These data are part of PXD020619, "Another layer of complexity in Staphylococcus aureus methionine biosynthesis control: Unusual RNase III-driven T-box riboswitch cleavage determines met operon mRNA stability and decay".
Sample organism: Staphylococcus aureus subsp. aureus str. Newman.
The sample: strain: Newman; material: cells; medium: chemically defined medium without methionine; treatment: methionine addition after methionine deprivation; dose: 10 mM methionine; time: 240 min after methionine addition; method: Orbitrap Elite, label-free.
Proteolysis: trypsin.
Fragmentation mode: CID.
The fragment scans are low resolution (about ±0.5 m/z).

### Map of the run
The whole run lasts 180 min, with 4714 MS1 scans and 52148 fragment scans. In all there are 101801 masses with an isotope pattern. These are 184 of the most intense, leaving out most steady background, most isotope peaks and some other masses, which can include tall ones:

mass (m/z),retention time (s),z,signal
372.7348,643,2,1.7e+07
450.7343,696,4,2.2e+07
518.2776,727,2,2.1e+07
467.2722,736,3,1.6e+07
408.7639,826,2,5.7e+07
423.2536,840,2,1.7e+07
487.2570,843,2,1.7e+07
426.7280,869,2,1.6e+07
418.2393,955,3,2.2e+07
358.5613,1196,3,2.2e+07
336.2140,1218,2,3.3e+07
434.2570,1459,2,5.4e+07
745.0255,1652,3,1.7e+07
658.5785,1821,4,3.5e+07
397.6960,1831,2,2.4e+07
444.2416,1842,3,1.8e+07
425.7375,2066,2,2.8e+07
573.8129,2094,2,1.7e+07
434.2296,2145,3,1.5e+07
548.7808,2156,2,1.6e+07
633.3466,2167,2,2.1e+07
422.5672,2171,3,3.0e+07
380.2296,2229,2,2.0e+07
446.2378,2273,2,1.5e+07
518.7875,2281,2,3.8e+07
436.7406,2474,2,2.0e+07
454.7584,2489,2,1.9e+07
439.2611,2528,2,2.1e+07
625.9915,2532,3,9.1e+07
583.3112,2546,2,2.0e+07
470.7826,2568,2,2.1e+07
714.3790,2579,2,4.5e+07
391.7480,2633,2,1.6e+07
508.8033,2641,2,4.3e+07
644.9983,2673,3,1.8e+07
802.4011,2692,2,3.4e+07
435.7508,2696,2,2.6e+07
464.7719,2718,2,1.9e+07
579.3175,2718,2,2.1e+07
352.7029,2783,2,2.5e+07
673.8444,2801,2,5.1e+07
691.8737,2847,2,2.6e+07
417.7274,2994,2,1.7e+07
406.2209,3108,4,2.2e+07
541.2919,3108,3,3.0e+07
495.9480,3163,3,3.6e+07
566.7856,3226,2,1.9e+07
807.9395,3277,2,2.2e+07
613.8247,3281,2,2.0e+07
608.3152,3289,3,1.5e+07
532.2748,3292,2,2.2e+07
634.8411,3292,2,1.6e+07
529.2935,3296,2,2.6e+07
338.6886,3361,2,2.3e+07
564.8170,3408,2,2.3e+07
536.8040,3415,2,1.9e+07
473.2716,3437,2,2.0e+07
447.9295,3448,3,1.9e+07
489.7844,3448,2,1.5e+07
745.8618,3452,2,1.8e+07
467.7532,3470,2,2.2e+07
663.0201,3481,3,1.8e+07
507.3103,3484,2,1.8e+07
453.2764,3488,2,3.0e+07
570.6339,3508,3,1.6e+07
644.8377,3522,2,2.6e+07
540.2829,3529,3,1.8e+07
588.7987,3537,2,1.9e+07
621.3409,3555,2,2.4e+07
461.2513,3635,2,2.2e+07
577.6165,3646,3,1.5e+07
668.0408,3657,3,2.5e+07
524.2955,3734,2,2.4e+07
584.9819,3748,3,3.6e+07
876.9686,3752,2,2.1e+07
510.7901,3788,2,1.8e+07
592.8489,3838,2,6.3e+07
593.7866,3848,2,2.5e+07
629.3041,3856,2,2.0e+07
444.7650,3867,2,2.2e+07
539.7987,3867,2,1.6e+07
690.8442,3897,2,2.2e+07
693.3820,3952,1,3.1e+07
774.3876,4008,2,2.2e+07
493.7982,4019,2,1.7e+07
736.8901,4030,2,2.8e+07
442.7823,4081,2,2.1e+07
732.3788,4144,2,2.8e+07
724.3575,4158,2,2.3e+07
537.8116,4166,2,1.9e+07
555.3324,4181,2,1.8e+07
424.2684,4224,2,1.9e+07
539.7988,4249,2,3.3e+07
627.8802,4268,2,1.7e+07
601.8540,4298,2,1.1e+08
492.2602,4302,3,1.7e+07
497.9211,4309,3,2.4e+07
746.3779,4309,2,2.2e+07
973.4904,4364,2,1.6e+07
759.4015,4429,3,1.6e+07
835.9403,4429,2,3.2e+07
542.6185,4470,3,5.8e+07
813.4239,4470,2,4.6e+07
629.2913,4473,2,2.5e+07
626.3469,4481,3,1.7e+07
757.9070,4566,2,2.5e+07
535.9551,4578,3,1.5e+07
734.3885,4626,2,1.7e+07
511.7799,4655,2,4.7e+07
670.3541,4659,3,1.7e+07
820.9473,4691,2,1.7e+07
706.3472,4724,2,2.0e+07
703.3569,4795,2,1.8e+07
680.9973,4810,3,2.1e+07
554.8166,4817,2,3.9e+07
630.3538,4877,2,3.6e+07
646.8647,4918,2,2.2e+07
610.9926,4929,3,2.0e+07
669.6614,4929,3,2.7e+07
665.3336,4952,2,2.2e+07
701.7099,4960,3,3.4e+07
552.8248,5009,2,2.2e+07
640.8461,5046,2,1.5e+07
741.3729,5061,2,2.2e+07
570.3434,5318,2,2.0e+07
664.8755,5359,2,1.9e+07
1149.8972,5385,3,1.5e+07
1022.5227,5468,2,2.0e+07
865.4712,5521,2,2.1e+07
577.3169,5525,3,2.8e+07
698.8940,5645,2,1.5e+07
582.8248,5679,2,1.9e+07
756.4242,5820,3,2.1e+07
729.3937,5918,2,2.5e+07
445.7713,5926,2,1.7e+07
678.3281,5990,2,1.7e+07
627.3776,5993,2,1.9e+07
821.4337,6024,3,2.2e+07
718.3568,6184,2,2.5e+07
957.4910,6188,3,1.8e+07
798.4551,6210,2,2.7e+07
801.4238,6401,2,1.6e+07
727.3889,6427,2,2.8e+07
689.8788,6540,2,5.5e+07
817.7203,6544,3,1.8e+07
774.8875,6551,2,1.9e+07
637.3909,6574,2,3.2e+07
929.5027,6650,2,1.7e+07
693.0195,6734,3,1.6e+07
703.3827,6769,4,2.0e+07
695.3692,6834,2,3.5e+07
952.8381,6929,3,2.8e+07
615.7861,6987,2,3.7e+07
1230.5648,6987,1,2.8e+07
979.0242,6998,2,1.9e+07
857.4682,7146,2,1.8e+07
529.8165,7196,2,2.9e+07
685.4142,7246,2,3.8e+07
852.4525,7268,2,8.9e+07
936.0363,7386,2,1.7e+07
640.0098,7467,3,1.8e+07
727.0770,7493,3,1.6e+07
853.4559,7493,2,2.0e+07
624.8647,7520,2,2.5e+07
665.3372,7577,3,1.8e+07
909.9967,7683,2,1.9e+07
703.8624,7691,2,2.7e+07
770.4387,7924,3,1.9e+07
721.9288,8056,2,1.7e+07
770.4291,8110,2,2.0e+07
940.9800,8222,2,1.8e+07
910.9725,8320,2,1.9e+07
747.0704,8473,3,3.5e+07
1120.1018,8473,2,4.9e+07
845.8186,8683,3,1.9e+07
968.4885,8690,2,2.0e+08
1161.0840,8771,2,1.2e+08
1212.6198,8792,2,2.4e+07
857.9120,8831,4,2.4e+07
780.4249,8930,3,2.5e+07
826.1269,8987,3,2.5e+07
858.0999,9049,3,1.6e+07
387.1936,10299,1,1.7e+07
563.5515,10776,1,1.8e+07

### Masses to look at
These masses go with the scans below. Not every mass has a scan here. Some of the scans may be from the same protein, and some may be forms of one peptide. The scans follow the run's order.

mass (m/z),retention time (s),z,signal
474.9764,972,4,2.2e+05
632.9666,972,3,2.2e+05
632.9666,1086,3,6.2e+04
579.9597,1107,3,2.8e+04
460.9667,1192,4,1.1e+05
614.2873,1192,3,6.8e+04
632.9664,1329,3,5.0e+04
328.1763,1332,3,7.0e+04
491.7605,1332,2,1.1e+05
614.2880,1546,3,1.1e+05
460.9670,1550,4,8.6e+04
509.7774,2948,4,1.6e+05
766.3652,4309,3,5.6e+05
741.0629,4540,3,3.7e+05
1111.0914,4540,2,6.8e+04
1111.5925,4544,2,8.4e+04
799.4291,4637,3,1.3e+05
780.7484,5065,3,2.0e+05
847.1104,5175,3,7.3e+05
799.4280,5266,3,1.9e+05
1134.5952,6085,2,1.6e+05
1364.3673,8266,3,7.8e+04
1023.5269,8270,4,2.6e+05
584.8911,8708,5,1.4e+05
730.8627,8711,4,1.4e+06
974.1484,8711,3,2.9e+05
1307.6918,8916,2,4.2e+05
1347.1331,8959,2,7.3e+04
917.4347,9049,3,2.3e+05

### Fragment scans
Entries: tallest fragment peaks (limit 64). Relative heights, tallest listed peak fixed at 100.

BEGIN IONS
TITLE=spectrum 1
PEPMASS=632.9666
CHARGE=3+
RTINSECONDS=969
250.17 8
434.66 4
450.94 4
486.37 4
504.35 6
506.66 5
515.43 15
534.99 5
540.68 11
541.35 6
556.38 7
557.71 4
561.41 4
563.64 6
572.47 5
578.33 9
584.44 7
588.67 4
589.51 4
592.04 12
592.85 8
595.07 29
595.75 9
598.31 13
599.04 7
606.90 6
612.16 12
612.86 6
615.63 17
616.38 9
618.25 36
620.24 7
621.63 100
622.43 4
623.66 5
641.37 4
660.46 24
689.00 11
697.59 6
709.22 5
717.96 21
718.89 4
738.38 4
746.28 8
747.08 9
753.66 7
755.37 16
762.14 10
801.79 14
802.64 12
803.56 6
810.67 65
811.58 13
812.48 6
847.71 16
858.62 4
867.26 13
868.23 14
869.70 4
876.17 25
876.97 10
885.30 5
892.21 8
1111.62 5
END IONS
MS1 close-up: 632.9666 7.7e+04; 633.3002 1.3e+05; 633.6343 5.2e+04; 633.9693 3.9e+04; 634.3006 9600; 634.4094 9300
Best match: NYK(+57.02)DHANELNHEVEK (40%); or NYKD(+57.02)HANELNHEVEK (20%); or (+57.02)-NYKDHANELNHEVEK (10%); or NYKDH(+57.02)ANELNHEVEK (5%)
These differ only in where the modification sits.
Assignments for the first candidate: 250.17 a2, 450.94 b7++, 504.35 y4, 515.43 b8++, 540.68 y13+++, 556.38 y9++, 578.33 b4, 592.04 y10++, 595.07 y14+++, 641.37 y5, 660.46 y11++, 717.96 y12++, 738.38 y6-NH3, 755.37 y6, 762.14 b12++, 810.67 y13++, 868.23 y7, 876.17 b14++, 892.21 y14++, 1111.62 y9

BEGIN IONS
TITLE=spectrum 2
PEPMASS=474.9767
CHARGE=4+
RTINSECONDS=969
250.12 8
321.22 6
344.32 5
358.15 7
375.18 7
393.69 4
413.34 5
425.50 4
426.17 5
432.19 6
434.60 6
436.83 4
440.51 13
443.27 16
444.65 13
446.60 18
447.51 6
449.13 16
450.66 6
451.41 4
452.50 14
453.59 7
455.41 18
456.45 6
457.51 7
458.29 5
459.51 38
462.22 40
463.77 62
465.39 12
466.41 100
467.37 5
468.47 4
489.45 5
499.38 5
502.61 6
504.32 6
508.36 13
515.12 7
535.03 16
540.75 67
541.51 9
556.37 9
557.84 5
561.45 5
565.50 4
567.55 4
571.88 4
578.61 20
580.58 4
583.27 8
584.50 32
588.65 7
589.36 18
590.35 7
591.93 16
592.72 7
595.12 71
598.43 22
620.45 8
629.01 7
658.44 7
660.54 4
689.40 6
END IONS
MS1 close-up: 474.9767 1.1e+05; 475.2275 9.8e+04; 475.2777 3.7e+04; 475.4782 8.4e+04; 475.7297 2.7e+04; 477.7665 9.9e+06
Best match: (+57.02)-NYKDHANELNHEVEK (25%); or NYK(+57.02)DHANELNHEVEK (20%); or NYKDH(+57.02)ANELNHEVEK (15%); or NYKD(+57.02)HANELNHEVEK (10%)
These differ only in where the modification sits.
Assignments for the first candidate: 375.18 y3, 465.39 b11+++, 504.32 y4, 508.36 b12+++, 556.37 y9++, 584.50 b14+++, 591.93 y10++

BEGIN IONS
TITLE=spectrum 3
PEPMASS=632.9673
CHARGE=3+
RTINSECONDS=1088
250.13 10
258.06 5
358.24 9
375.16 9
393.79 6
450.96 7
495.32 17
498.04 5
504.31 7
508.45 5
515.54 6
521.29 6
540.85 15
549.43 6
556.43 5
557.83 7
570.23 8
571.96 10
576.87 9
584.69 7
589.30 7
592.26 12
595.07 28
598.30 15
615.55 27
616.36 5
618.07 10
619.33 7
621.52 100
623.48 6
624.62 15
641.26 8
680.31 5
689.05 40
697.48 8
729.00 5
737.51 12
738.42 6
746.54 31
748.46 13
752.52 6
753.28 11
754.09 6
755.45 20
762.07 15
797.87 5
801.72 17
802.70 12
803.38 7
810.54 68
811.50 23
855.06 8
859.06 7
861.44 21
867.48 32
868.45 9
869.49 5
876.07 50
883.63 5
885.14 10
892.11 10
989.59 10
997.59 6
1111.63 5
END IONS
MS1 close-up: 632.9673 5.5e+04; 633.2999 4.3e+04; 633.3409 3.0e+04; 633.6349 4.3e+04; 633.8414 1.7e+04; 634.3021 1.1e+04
Best match: NYKDH(+57.02)ANELNHEVEK (85%)
Assignments: 250.13 a2, 258.06 y2-H2O, 358.24 b5++ or y3-NH3, 375.16 y3, 393.79 b6++, 450.96 b7++, 504.31 y4, 521.29 b4, 540.85 y13+++, 556.43 y9++, 571.96 b9++, 592.26 y10++, 595.07 y14+++, 641.26 y5, 689.05 y11++, 697.48 b11++, 737.51 y12-H2O++ or y6-H2O, 746.54 y12++, 755.45 y6, 762.07 b12++, 810.54 y13++, 876.07 b14++, 892.11 y14++, 997.59 y8, 1111.63 y9

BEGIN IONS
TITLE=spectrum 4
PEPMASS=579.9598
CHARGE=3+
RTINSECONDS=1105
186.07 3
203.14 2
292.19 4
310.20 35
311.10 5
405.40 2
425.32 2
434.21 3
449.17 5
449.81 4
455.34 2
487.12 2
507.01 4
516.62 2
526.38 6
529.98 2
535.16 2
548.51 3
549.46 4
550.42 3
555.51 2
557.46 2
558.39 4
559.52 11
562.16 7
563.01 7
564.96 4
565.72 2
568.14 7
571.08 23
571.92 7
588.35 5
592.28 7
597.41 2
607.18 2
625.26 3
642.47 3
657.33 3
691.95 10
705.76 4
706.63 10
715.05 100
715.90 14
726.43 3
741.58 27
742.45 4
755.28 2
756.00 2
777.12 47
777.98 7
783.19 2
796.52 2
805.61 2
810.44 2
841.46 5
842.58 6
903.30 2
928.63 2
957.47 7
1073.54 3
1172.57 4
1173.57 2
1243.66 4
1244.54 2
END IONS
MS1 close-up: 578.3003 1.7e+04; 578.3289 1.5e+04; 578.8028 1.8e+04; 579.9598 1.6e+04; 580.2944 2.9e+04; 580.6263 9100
Best match: (+57.02)-KAVVAAEDSGKAEDYK (45%); or K(+57.02)AVVAAEDSGKAEDYK (40%)
These differ only in where the modification sits.
Assignments for the first candidate: 186.07 b1, 292.19 y2-H2O, 310.20 y2, 425.32 y3, 449.17 y8++, 455.34 b4, 507.01 y9++, 526.38 b5, 571.08 y10++, 597.41 b6, 625.26 y5, 642.47 y12++, 657.33 b13++, 691.95 y13++, 715.05 b14++, 726.43 b7, 741.58 y14++, 777.12 y15++, 796.52 b15++, 810.44 y7, 841.46 b8, 928.63 b9

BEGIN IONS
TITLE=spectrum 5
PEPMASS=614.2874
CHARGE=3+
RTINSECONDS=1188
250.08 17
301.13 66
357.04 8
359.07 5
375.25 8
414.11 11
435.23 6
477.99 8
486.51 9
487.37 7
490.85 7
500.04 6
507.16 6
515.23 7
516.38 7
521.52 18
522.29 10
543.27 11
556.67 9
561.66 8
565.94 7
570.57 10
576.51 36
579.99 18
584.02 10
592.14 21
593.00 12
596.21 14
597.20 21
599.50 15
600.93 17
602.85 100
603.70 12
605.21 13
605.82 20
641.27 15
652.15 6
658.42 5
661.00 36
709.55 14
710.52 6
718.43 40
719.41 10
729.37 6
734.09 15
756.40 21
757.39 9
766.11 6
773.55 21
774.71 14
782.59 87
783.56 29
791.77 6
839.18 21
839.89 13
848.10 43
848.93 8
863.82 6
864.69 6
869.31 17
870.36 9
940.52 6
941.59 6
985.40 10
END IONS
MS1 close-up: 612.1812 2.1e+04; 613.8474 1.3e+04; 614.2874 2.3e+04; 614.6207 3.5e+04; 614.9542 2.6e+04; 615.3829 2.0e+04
Relative to scan 3, this peptide measures about 56.04 Da lighter. Recurring here: that scan's y3, y5 and y9++. Moved by the same mass, divided by the ion's charge: scan 3's b12++ to 734.09, b14++ to 848.10, y11++ to 661.00, y12++ to 718.43, y13++ to 782.59.
Best match: NYKDHANELN(+0.98)HEVEK (99%)
Assignments: 250.08 a2, 375.25 y3, 490.85 y8-H2O++, 500.04 y8++, 543.27 b9++, 556.67 y9++, 576.51 y14+++, 600.93 b10++, 641.27 y5, 658.42 b5, 661.00 y11++, 718.43 y12++, 729.37 b6, 734.09 b12++, 756.40 y6, 757.39 y6 isotope, 782.59 y13++, 848.10 b14++, 863.82 y14++, 869.31 y7, 870.36 y7 isotope

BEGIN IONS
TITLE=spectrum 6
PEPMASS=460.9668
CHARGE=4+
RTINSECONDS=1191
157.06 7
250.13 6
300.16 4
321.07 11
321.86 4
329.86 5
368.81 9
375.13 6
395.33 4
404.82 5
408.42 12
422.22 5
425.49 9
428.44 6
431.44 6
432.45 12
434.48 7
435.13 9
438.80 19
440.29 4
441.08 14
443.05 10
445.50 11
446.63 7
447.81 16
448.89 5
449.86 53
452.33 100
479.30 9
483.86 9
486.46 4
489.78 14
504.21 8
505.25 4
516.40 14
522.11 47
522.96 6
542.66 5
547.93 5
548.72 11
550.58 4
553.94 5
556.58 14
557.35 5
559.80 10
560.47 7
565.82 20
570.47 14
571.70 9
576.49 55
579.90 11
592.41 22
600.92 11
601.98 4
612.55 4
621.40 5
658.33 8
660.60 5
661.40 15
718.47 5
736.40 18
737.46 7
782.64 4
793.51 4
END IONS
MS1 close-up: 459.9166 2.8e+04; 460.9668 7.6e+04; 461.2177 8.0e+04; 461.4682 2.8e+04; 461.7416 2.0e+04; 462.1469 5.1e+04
Same neutral mass as scan 5, in a different charge state and at about the same time. Recurring here: scan 5's b5, b10++, y3, y12++ and y14+++.
Best match: NYKDHANELN(+0.98)HEVEK (75%); or NYKDHAN(+0.98)ELNHEVEK (15%)
These differ only in where the modification sits.
Assignments for the first candidate: 250.13 a2, 375.13 y3, 422.22 b7++, 435.13 y7++ or y11-H2O+++, 489.78 b12+++, 504.21 y4, 505.25 y4 isotope, 522.11 y13+++, 565.82 b14+++, 576.49 y14+++, 600.92 b10++, 658.33 b5, 718.47 y12++

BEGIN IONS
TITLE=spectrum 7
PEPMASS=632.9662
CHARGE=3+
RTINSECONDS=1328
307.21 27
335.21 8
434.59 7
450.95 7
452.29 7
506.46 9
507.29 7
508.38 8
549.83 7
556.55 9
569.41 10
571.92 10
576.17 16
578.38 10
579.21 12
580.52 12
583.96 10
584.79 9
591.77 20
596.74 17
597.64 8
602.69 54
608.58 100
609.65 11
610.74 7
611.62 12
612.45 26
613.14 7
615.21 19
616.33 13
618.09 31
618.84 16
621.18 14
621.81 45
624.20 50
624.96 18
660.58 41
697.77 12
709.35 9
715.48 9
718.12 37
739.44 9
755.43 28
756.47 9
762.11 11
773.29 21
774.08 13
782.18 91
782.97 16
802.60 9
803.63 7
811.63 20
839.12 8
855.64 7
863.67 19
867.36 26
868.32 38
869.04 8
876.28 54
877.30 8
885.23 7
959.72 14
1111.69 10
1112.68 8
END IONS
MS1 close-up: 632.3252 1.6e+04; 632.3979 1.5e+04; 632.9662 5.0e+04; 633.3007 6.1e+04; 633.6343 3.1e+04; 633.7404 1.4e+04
Same precursor as scan 3, but 4 min later. A modification may sit on another residue here, which would move the fragments between the two sites. The peaks in common include scan 3's b9++, b11++, b12++, b14++, y6, y9, y9++ and y10++.
Best match: (+57.02)-NYKDHANELNHEVEK (80%)
Assignments: 307.21 a2, 335.21 b2, 450.95 b7++, 506.46 b8-H2O++, 556.55 y9++, 571.92 b9++, 576.17 y14+++, 578.38 b4, 591.77 y10++, 660.58 y11++, 697.77 b11++, 715.48 b5, 718.12 y12++, 755.43 y6, 756.47 y6 isotope, 762.11 b12++, 782.18 y13++, 802.60 b13-H2O++, 811.63 b13++, 863.67 y14++, 868.32 y7, 876.28 b14++, 1111.69 y9, 1112.68 y9 isotope

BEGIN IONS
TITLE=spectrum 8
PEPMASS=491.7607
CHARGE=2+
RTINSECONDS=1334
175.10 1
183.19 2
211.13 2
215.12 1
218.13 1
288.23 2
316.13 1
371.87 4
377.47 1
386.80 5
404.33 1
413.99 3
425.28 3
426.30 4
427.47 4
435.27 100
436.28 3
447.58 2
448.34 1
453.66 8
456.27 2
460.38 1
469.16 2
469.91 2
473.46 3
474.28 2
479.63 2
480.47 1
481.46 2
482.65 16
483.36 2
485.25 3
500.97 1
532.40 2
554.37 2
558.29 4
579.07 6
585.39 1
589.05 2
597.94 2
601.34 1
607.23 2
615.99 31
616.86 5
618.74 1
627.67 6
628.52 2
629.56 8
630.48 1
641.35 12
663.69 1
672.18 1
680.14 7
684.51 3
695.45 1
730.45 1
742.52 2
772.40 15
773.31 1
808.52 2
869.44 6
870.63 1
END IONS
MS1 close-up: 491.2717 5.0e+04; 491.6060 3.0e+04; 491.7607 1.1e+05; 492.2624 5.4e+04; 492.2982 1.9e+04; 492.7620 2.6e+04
Best match: IPMSEHIR (99%)
Assignments: 211.13 b2, 386.80 y6++, 425.28 y3, 435.27 y7++, 482.65 p-H2O++, 558.29 b5, 641.35 y5, 772.40 y6, 773.31 y6 isotope, 808.52 b7, 869.44 y7, 870.63 y7 isotope

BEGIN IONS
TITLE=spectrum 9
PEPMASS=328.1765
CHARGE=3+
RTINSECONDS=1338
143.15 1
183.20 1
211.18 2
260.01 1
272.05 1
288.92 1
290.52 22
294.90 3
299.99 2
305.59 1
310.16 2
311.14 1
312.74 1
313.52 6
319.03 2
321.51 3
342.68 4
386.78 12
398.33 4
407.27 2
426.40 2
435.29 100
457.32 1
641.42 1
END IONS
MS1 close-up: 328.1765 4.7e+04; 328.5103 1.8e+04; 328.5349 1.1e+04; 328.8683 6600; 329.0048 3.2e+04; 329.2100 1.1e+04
Best match: IPMSEHIR (90%)
Assignments: 290.52 y7+++, 321.51 y5++, 386.78 y6++, 426.40 y7-H2O++, 435.29 y7++

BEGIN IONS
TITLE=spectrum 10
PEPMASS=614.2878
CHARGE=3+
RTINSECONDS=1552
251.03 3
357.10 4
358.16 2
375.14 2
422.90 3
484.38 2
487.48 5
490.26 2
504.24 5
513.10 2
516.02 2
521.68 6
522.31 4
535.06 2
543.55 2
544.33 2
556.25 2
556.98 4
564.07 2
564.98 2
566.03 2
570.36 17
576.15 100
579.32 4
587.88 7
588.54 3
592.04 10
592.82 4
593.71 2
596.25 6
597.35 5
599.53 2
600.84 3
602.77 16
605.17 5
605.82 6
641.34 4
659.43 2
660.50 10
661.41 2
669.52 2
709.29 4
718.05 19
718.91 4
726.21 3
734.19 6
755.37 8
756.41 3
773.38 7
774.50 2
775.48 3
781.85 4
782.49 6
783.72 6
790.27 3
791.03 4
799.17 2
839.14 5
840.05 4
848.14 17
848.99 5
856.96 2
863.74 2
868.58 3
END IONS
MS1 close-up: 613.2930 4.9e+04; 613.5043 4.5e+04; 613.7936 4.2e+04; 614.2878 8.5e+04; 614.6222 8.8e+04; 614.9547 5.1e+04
Same precursor as scan 5, but 6 min later. A modification may sit on another residue here, which would move the fragments between the two sites. Recurring here: scan 5's b14++, y3, y12++ and y14+++.
Best match: N(+0.98)YKDHANELNHEVEK (85%); or NYKDHAN(+0.98)ELNHEVEK (5%)
These differ only in where the modification sits.
Assignments for the first candidate: 375.14 y3, 522.31 b4, 570.36 y14-H2O+++ or y14-NH3+++, 576.15 y14+++, 592.04 y10++ or b10-H2O++, 660.50 y11++ or b11-H2O++, 718.05 y12++, 755.37 y6, 756.41 y6 isotope, 848.14 b14++, 868.58 y7

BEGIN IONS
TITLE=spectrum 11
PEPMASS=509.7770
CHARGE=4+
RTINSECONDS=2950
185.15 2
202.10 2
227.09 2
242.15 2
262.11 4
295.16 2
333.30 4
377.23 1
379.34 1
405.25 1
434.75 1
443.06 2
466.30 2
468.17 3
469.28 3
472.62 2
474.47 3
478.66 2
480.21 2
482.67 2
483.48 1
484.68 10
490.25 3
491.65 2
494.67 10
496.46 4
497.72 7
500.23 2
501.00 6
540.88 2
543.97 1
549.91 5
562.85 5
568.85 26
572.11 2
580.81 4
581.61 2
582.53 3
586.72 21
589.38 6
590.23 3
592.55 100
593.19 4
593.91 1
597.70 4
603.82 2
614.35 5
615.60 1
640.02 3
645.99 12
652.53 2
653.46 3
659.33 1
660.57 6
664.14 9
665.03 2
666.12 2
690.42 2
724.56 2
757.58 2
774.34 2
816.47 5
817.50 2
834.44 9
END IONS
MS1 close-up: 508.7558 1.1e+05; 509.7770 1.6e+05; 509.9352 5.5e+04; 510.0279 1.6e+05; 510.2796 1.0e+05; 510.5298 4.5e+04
Best match: TC(+57.02)AGTNTHLHLIKPLGFR (99%)
Assignments: 262.11 b2, 333.30 b3, 540.88 y9++, 568.85 y15+++, 586.72 y16-H2O+++ or y16-NH3+++, 589.38 y5, 590.23 y5 isotope, 592.55 y16+++, 645.99 y17+++, 660.57 b12++, 724.56 b13++

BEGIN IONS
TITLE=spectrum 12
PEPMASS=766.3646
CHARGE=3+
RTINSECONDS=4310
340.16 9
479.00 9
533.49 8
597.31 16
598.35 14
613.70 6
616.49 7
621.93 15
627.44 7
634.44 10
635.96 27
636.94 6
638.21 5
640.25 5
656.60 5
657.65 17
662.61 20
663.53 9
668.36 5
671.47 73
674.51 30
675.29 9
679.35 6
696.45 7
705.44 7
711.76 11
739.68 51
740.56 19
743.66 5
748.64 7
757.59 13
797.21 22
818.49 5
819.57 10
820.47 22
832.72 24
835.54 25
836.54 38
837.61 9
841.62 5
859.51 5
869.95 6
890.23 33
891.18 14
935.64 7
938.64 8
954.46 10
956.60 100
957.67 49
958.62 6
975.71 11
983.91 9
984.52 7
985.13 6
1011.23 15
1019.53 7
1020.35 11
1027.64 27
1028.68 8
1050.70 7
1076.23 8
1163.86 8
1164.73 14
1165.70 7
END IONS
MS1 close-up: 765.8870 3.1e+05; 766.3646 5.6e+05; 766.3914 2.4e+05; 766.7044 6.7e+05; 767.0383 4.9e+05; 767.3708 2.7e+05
Best match: no peptide assigned

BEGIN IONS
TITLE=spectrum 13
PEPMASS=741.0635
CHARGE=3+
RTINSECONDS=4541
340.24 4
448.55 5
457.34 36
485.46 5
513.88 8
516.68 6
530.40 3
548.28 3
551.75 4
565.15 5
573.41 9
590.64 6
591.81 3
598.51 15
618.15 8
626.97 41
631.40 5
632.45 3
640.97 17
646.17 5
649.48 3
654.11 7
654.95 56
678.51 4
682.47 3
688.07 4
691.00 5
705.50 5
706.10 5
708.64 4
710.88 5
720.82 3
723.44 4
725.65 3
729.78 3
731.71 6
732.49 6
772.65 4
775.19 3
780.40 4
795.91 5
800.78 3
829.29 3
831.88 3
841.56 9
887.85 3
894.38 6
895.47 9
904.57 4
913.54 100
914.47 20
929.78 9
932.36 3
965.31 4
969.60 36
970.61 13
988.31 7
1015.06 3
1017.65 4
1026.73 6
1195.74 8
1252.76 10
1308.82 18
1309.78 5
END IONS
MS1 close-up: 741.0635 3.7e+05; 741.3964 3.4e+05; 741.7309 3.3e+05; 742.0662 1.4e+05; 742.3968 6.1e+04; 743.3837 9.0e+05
Best match: TNHIVLYQPEIPANTGNIAR (99%)
Assignments: 457.34 y9++, 513.88 y10++, 530.40 y5, 598.51 b10++, 618.15 y12-H2O++, 626.97 y12++, 631.40 y6, 654.95 b11++, 678.51 b6, 691.00 y13++, 772.65 y14++, 841.56 b7, 895.47 y9-H2O, 913.54 y9, 914.47 y9 isotope, 969.60 b8, 970.61 b8 isotope, 1026.73 y10, 1195.74 b10, 1252.76 y12, 1308.82 b11, 1309.78 b11 isotope

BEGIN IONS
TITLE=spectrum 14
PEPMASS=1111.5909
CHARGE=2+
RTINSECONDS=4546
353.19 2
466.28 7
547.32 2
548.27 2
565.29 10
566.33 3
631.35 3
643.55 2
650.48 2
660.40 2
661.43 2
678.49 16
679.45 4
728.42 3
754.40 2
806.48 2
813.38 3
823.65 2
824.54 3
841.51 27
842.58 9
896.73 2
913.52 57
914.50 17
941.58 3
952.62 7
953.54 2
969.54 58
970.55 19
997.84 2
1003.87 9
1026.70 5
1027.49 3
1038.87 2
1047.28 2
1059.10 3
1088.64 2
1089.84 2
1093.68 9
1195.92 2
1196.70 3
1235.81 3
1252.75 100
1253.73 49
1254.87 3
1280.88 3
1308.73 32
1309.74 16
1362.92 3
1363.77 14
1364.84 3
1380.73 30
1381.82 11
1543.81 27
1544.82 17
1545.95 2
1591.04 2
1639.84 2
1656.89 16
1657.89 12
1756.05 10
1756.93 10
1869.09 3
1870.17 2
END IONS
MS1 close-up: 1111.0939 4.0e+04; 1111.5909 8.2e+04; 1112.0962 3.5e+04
Best match: TNHIVLYQPEIPANTGNIAR at M+1 (98%)
Assignments: 353.19 b3, 466.28 b4, 547.32 b5-H2O, 565.29 b5, 566.33 b5 isotope, 631.35 y6, 660.40 b6-H2O, 661.43 b6-NH3, 678.49 b6, 679.45 b6 isotope, 728.42 y7-NH3, 813.38 a7, 823.65 b7-H2O, 824.54 b7-NH3, 841.51 b7, 842.58 b7 isotope, 913.52 y9, 914.50 y9 isotope, 941.58 a8, 952.62 b8-NH3, 953.54 b8-NH3 isotope, 969.54 b8, 970.55 b8 isotope, 1003.87 y18++, 1026.70 y10, 1235.81 y12-NH3, 1252.75 y12, 1253.73 y12 isotope, 1308.73 b11, 1309.74 b11 isotope, 1363.77 y13-NH3, 1364.84 y13-NH3 isotope, 1380.73 y13, 1381.82 y13 isotope, 1543.81 y14, 1544.82 y14 isotope, 1639.84 y15-NH3, 1656.89 y15, 1657.89 y15 isotope, 1756.05 y16, 1756.93 y16 isotope, 1869.09 y17, 1870.17 y17 isotope

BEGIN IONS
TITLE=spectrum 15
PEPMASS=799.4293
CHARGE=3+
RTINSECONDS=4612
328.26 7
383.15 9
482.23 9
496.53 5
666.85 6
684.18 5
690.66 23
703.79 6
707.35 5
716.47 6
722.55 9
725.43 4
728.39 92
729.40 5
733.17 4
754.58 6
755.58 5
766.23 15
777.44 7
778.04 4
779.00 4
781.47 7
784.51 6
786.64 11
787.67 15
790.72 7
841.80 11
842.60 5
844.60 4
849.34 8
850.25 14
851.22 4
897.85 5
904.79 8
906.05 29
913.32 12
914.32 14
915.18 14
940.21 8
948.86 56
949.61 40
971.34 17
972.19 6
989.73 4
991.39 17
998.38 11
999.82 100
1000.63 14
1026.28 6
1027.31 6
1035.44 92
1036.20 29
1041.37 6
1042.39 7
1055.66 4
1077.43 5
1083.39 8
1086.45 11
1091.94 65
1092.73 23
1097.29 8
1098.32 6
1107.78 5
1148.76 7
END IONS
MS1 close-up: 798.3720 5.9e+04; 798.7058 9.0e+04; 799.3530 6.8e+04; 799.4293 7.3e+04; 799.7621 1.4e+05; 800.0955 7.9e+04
Best match: TLLAGLQQNHTLDFQE(+57.02)QVRK (50%); or TLLAGLQQNHTLDFQEQVRK(+57.02) (20%)
These differ only in where the modification sits.
Assignments for the first candidate: 328.26 b3, 690.66 y17+++, 716.47 y5, 728.39 y18+++, 786.64 y12++, 844.60 y6, 850.25 y13++, 914.32 y14++, 971.34 y15++, 991.39 y7, 998.38 b17++, 999.82 y16++, 1035.44 y17++, 1091.94 y18++

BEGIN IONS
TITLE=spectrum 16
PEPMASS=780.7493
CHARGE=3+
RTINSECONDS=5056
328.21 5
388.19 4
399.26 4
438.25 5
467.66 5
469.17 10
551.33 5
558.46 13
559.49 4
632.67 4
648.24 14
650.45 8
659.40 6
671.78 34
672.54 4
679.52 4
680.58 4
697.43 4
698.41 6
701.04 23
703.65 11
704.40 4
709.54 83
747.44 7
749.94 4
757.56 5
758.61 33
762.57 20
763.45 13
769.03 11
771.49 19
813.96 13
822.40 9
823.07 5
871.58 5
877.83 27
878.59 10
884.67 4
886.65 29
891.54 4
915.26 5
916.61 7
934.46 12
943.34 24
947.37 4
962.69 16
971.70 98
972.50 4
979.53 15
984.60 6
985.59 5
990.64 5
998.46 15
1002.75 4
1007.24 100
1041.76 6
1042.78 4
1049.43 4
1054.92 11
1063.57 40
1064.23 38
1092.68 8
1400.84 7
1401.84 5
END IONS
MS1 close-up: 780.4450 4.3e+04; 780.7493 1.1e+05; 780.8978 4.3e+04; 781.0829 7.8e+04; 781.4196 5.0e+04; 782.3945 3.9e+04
Best match: TLLAGLQQN(+0.98)HTLDFQEQVRK (75%); or TLLAGLQQ(+0.98)NHTLDFQEQVRK (20%)
These differ only in where the modification sits.
Assignments for the first candidate: 328.21 b3, 399.26 b4, 438.25 b5-H2O, 551.33 b6-H2O, 632.67 y10++, 648.24 y16+++, 659.40 y5, 671.78 y17+++, 679.52 b7-H2O, 697.43 b7, 701.04 y11++, 703.65 b13++ or y18-H2O+++, 709.54 y18+++, 758.61 y12++, 822.40 y13++, 877.83 y14-H2O++ or y14-NH3++, 886.65 y14++, 916.61 y7-H2O, 934.46 y7, 943.34 y15++, 962.69 y16-H2O++, 971.70 y16++, 998.46 y17-NH3++ or y17-H2O++, 1007.24 y17++, 1049.43 y8, 1054.92 y18-H2O++ or y18-NH3++, 1063.57 y18++, 1400.84 y11, 1401.84 y11 isotope

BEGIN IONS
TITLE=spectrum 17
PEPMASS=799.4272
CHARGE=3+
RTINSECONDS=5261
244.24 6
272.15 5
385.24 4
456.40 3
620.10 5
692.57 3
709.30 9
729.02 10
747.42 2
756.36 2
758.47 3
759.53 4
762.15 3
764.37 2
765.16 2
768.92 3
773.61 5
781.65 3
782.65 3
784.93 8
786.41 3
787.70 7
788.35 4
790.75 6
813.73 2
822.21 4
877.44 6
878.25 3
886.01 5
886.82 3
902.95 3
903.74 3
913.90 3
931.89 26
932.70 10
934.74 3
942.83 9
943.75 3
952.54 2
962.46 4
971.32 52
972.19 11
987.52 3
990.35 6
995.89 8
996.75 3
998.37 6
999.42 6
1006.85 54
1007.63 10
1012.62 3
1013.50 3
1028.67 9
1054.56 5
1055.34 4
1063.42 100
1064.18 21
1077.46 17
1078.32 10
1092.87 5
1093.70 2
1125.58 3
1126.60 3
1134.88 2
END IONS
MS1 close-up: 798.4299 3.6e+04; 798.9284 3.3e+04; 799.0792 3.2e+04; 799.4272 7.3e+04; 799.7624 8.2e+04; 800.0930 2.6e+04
Best match: (+57.02)-TLLAGLQQNHTLDFQEQVRK (65%)
Assignments: 244.24 a2, 272.15 b2, 456.40 b4, 709.30 y18+++, 886.01 y14++, 942.83 y15++, 971.32 y16++, 1006.85 y17++, 1063.42 y18++, 1125.58 b19++

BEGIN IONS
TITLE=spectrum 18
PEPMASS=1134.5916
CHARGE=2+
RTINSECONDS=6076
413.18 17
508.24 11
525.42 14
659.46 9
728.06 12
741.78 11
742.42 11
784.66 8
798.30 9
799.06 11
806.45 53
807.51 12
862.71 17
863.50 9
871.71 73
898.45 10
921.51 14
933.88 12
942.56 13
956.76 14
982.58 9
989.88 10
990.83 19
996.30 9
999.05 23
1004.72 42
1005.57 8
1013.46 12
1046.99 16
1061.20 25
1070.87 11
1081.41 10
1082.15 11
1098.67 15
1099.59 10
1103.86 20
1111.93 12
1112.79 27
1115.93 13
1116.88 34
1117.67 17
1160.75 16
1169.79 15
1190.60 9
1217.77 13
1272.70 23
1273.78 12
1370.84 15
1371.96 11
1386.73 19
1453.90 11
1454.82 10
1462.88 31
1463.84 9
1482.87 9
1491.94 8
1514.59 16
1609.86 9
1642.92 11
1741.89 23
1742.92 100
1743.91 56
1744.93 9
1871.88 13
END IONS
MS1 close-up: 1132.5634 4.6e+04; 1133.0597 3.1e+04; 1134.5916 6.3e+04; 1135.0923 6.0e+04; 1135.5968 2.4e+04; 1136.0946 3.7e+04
Best match: (+57.02)-TLLAGLQQNHTLDFQEQVR (65%)
Assignments: 659.46 y5, 806.45 y6, 807.51 y6 isotope, 921.51 y7, 942.56 y16++, 999.05 y17++, 1217.77 b11-NH3, 1272.70 y10, 1273.78 y10 isotope, 1386.73 y11, 1462.88 b13, 1463.84 b13 isotope, 1609.86 b14, 1642.92 y13

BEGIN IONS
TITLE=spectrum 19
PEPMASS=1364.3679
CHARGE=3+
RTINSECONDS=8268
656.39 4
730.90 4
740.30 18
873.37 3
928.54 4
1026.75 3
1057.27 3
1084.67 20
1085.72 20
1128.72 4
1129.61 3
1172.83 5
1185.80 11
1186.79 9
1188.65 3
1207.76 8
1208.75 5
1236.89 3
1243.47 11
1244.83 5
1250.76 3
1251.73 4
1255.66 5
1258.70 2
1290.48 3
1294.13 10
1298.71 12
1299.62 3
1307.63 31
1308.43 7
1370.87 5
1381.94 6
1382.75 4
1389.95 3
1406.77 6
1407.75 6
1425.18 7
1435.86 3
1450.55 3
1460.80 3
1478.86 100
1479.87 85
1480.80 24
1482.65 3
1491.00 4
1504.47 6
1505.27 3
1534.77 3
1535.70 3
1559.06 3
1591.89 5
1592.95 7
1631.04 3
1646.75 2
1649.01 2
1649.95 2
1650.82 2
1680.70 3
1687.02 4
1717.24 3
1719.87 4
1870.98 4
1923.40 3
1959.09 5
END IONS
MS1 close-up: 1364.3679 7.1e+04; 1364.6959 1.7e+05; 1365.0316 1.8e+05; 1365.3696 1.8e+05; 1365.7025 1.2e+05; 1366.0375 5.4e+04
Best match: AVVAAEDSGKAEDYKISFNDIEFLPPVTPPNNVIAFGR (90%)
Assignments: 656.39 b7, 740.30 y14++, 928.54 b10, 1084.67 y10, 1128.72 b12, 1129.61 b12 isotope, 1185.80 y11, 1186.79 y11 isotope, 1243.47 b13, 1250.76 b23++, 1307.63 b24++, 1381.94 y13, 1382.75 y13 isotope, 1406.77 b14, 1407.75 b14 isotope, 1460.80 y14-H2O, 1478.86 y14, 1479.87 y14 isotope, 1504.47 b28++, 1534.77 b15, 1535.70 b15 isotope, 1591.89 y15, 1959.09 b37++

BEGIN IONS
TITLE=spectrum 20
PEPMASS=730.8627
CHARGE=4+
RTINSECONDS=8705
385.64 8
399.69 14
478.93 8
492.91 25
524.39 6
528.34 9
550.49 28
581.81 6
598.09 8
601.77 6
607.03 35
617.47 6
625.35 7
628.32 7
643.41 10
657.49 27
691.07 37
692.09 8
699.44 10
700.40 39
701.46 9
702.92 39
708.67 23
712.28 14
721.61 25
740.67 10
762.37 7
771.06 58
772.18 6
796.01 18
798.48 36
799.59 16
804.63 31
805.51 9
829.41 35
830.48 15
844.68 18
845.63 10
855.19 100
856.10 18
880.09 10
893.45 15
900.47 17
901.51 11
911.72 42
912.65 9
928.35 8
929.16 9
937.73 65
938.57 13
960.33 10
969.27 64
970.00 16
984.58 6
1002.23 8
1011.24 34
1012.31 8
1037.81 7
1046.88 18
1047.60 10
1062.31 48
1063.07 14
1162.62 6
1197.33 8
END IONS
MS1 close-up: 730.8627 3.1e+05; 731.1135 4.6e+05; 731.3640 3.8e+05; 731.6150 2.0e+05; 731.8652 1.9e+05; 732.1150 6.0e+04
Best match: VKREDAVWDLTQVFADFAEGDFHPK (99%)
Assignments: 399.69 b7++, 492.91 b8++, 524.39 y9++, 528.34 y4, 550.49 b9++, 581.81 y10++, 607.03 b10++, 617.47 y11++, 625.35 y5-H2O, 628.32 b5, 643.41 y5, 657.49 b11++, 691.07 y12++, 699.44 b6, 700.40 y6, 701.46 y6 isotope, 708.67 y18+++, 721.61 b12++, 740.67 y13++, 771.06 b13++, 798.48 b7, 799.59 b7 isotope, 804.63 y14++, 829.41 y7, 830.48 y7 isotope, 844.68 b14++, 855.19 y15++, 880.09 b15++, 893.45 b23+++, 900.47 y8, 901.51 y8 isotope, 911.72 y16++, 937.73 b16++, 969.27 y17++, 984.58 b8, 1002.23 b17-H2O++, 1011.24 b17++, 1046.88 b18++, 1047.60 y9, 1062.31 y18++, 1162.62 y10, 1197.33 b21++

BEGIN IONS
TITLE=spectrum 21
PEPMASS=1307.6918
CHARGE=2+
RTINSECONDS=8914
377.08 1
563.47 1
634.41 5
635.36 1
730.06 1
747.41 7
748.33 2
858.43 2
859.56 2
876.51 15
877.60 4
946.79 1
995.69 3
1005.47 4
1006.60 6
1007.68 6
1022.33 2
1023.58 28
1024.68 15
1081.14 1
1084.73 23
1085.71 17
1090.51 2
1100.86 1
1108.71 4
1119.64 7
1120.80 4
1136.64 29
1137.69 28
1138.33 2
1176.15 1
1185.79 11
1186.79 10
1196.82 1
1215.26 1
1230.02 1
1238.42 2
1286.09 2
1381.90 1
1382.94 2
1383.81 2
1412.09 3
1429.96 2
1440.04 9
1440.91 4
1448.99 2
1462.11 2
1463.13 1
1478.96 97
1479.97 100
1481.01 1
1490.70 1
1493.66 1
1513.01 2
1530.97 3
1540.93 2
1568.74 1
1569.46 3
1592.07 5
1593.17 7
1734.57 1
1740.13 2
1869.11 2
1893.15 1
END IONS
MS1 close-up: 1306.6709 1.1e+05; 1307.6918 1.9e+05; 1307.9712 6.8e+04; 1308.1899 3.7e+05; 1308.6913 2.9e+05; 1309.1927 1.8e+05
Best match: (+57.02)-ISFNDIEFLPPVTPPNNVIAFGR (35%)
Assignments: 563.47 y5, 634.41 b5, 635.36 b5 isotope, 747.41 b6, 748.33 b6 isotope, 858.43 b7-H2O, 876.51 b7, 877.60 b7 isotope, 995.69 a8, 1005.47 b8-H2O, 1006.60 b8-NH3, 1023.58 b8, 1024.68 b8 isotope, 1084.73 y10, 1085.71 y10 isotope, 1108.71 a9, 1119.64 b9-NH3, 1120.80 b9-NH3 isotope, 1136.64 b9, 1185.79 y11, 1186.79 y11 isotope, 1429.96 b12, 1478.96 y14, 1479.97 y14 isotope, 1530.97 b13, 1592.07 y15

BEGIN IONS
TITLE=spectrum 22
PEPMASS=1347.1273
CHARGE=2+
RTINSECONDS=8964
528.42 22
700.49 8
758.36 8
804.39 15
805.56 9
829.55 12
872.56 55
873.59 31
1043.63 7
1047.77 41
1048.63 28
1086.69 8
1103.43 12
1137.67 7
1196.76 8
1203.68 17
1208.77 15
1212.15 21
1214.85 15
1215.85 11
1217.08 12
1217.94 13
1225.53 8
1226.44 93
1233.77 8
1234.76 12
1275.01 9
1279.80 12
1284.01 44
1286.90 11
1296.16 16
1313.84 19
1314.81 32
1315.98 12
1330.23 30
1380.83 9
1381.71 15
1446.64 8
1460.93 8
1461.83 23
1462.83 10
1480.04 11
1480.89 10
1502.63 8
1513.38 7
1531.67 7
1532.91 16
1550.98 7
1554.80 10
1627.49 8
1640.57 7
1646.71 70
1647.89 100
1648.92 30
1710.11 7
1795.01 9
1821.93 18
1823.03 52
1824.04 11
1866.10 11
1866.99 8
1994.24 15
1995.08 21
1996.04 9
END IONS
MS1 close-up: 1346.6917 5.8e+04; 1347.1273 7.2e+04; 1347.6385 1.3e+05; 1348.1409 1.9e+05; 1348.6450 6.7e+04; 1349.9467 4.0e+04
Against scan 20, the neutral mass is about 227.18 Da lighter. Shared peaks include that scan's y4, y6, y7, y9 and y14++.
Best match: REDAVWDLTQVFADFAEGDFHPK (90%)
Assignments: 528.42 y4, 700.49 y6, 804.39 y14++, 829.55 y7, 872.56 b7, 873.59 b7 isotope, 1047.77 y9, 1048.63 y9 isotope, 1086.69 b9, 1196.76 b10-H2O, 1214.85 b10, 1215.85 b10 isotope, 1233.77 y11, 1313.84 b11, 1380.83 y12, 1460.93 b12, 1461.83 y13-H2O, 1462.83 y13-H2O isotope, 1480.04 y13, 1480.89 y13 isotope, 1531.67 b13, 1646.71 b14, 1821.93 y16, 1994.24 b17, 1995.08 b17 isotope

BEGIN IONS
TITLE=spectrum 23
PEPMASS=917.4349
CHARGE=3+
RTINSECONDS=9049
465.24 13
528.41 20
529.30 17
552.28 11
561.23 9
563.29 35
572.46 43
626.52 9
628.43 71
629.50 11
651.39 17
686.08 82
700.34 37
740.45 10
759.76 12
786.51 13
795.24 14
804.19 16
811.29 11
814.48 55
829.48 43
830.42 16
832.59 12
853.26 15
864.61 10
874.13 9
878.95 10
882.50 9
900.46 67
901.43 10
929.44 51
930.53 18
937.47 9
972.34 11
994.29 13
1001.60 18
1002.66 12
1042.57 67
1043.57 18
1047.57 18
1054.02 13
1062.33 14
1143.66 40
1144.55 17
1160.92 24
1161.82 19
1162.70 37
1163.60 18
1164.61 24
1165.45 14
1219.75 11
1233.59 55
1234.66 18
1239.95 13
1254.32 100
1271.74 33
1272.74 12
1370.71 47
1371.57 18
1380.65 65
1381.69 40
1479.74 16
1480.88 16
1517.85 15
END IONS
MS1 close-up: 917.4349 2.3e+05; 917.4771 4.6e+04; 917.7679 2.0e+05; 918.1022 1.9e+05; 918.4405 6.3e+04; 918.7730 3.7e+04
Against scan 22, the neutral mass is about 57.04 Da heavier. Shared peaks include scan 22's y4, y6, y7, y9, y11, y12 and y13. Shifted by that mass: scan 22's b7 to 929.44, b9 to 1143.66, b10 to 1271.74, b11 to 1370.71, b12 to 1517.85.
Best match: (+57.02)-REDAVWDLTQVFADFAEGDFHPK (55%); or RED(+57.02)AVWDLTQVFADFAEGDFHPK (10%); or RE(+57.02)DAVWDLTQVFADFAEGDFHPK (10%)
These differ only in where the modification sits.
Assignments for the first candidate: 465.24 b7++, 528.41 y4, 572.46 b9++, 628.43 b5, 629.50 b5 isotope, 686.08 b11++, 700.34 y6, 740.45 y13++, 795.24 b13++, 814.48 b6, 829.48 y7, 830.42 y7 isotope, 882.50 y8-H2O, 900.46 y8, 901.43 y8 isotope, 929.44 b7, 930.53 b7 isotope, 1042.57 b8, 1043.57 b8 isotope, 1047.57 y9, 1062.33 y18++, 1143.66 b9, 1162.70 y10, 1163.60 y10 isotope, 1233.59 y11, 1234.66 y11 isotope, 1254.32 b21++, 1271.74 b10, 1272.74 b10 isotope, 1370.71 b11, 1371.57 b11 isotope, 1380.65 y12, 1381.69 y12 isotope, 1479.74 y13, 1480.88 y13 isotope, 1517.85 b12

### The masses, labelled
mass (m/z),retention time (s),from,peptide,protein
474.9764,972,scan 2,(+57.02)-NYKDHANELNHEVEK (only a guess),"SAV0968, if the peptide is right"
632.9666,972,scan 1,NYK(+57.02)DHANELNHEVEK (only a guess),"SAV0968, if the peptide is right"
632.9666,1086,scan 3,NYKDH(+57.02)ANELNHEVEK,SAV0968
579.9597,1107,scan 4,(+57.02)-KAVVAAEDSGKAEDYK (site uncertain),SAV0968
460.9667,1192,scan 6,NYKDHANELN(+0.98)HEVEK (site uncertain),SAV0968
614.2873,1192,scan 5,NYKDHANELN(+0.98)HEVEK,SAV0968
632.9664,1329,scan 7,(+57.02)-NYKDHANELNHEVEK (uncertain),"SAV0968, if the peptide is right"
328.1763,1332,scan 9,IPMSEHIR,Putative tRNA (cytidine(34)-2'-O)-methyltransferase (A0A0H3K911)
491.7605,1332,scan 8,IPMSEHIR,Putative tRNA (cytidine(34)-2'-O)-methyltransferase (A0A0H3K911)
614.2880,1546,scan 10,N(+0.98)YKDHANELNHEVEK (site uncertain),SAV0968
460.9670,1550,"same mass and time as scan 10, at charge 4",N(+0.98)YKDHANELNHEVEK (site uncertain),SAV0968
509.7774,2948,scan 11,TC(+57.02)AGTNTHLHLIKPLGFR,Putative tRNA (cytidine(34)-2'-O)-methyltransferase (A0A0H3K911)
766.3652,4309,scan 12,unlabelled,-
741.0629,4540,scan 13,TNHIVLYQPEIPANTGNIAR,Putative tRNA (cytidine(34)-2'-O)-methyltransferase (A0A0H3K911)
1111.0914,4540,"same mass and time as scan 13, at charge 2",TNHIVLYQPEIPANTGNIAR,Putative tRNA (cytidine(34)-2'-O)-methyltransferase (A0A0H3K911)
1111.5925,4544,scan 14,TNHIVLYQPEIPANTGNIAR at M+1,Putative tRNA (cytidine(34)-2'-O)-methyltransferase (A0A0H3K911)
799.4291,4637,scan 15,TLLAGLQQNHTLDFQE(+57.02)QVRK (uncertain),"SAV0968, if the peptide is right"
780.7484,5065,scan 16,TLLAGLQQN(+0.98)HTLDFQEQVRK (site uncertain),SAV0968
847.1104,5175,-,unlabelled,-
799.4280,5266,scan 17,(+57.02)-TLLAGLQQNHTLDFQEQVRK (uncertain),"SAV0968, if the peptide is right"
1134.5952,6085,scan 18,(+57.02)-TLLAGLQQNHTLDFQEQVR (uncertain),"SAV0968, if the peptide is right"
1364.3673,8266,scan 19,AVVAAEDSGKAEDYKISFNDIEFLPPVTPPNNVIAFGR,SAV0968
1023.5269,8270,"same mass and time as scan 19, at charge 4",AVVAAEDSGKAEDYKISFNDIEFLPPVTPPNNVIAFGR,SAV0968
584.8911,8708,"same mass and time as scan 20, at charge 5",VKREDAVWDLTQVFADFAEGDFHPK,SAV0968
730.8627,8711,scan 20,VKREDAVWDLTQVFADFAEGDFHPK,SAV0968
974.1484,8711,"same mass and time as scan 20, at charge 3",VKREDAVWDLTQVFADFAEGDFHPK,SAV0968
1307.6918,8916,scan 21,(+57.02)-ISFNDIEFLPPVTPPNNVIAFGR (only a guess),"SAV0968, if the peptide is right"
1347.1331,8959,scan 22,REDAVWDLTQVFADFAEGDFHPK,SAV0968
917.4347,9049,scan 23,(+57.02)-REDAVWDLTQVFADFAEGDFHPK (uncertain),"SAV0968, if the peptide is right"

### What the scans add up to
- Scans 3, 4, 5, 6, 10, 16, 19, 20 and 22: 6 peptides of Uncharacterized protein SAV0968 (SAV0968, Q99VC2). These scans cover residues 18-115 of its 300 residues. Scans 1, 2, 7, 15, 17, 18, 21 and 23 may belong here too.
- Scans 8, 9, 11, 13 and 14: 3 peptides of Putative tRNA (cytidine(34)-2'-O)-methyltransferase (NWMN_1747, A0A0H3K911). These scans cover residues 2-39 and 124-131 of its 156 residues.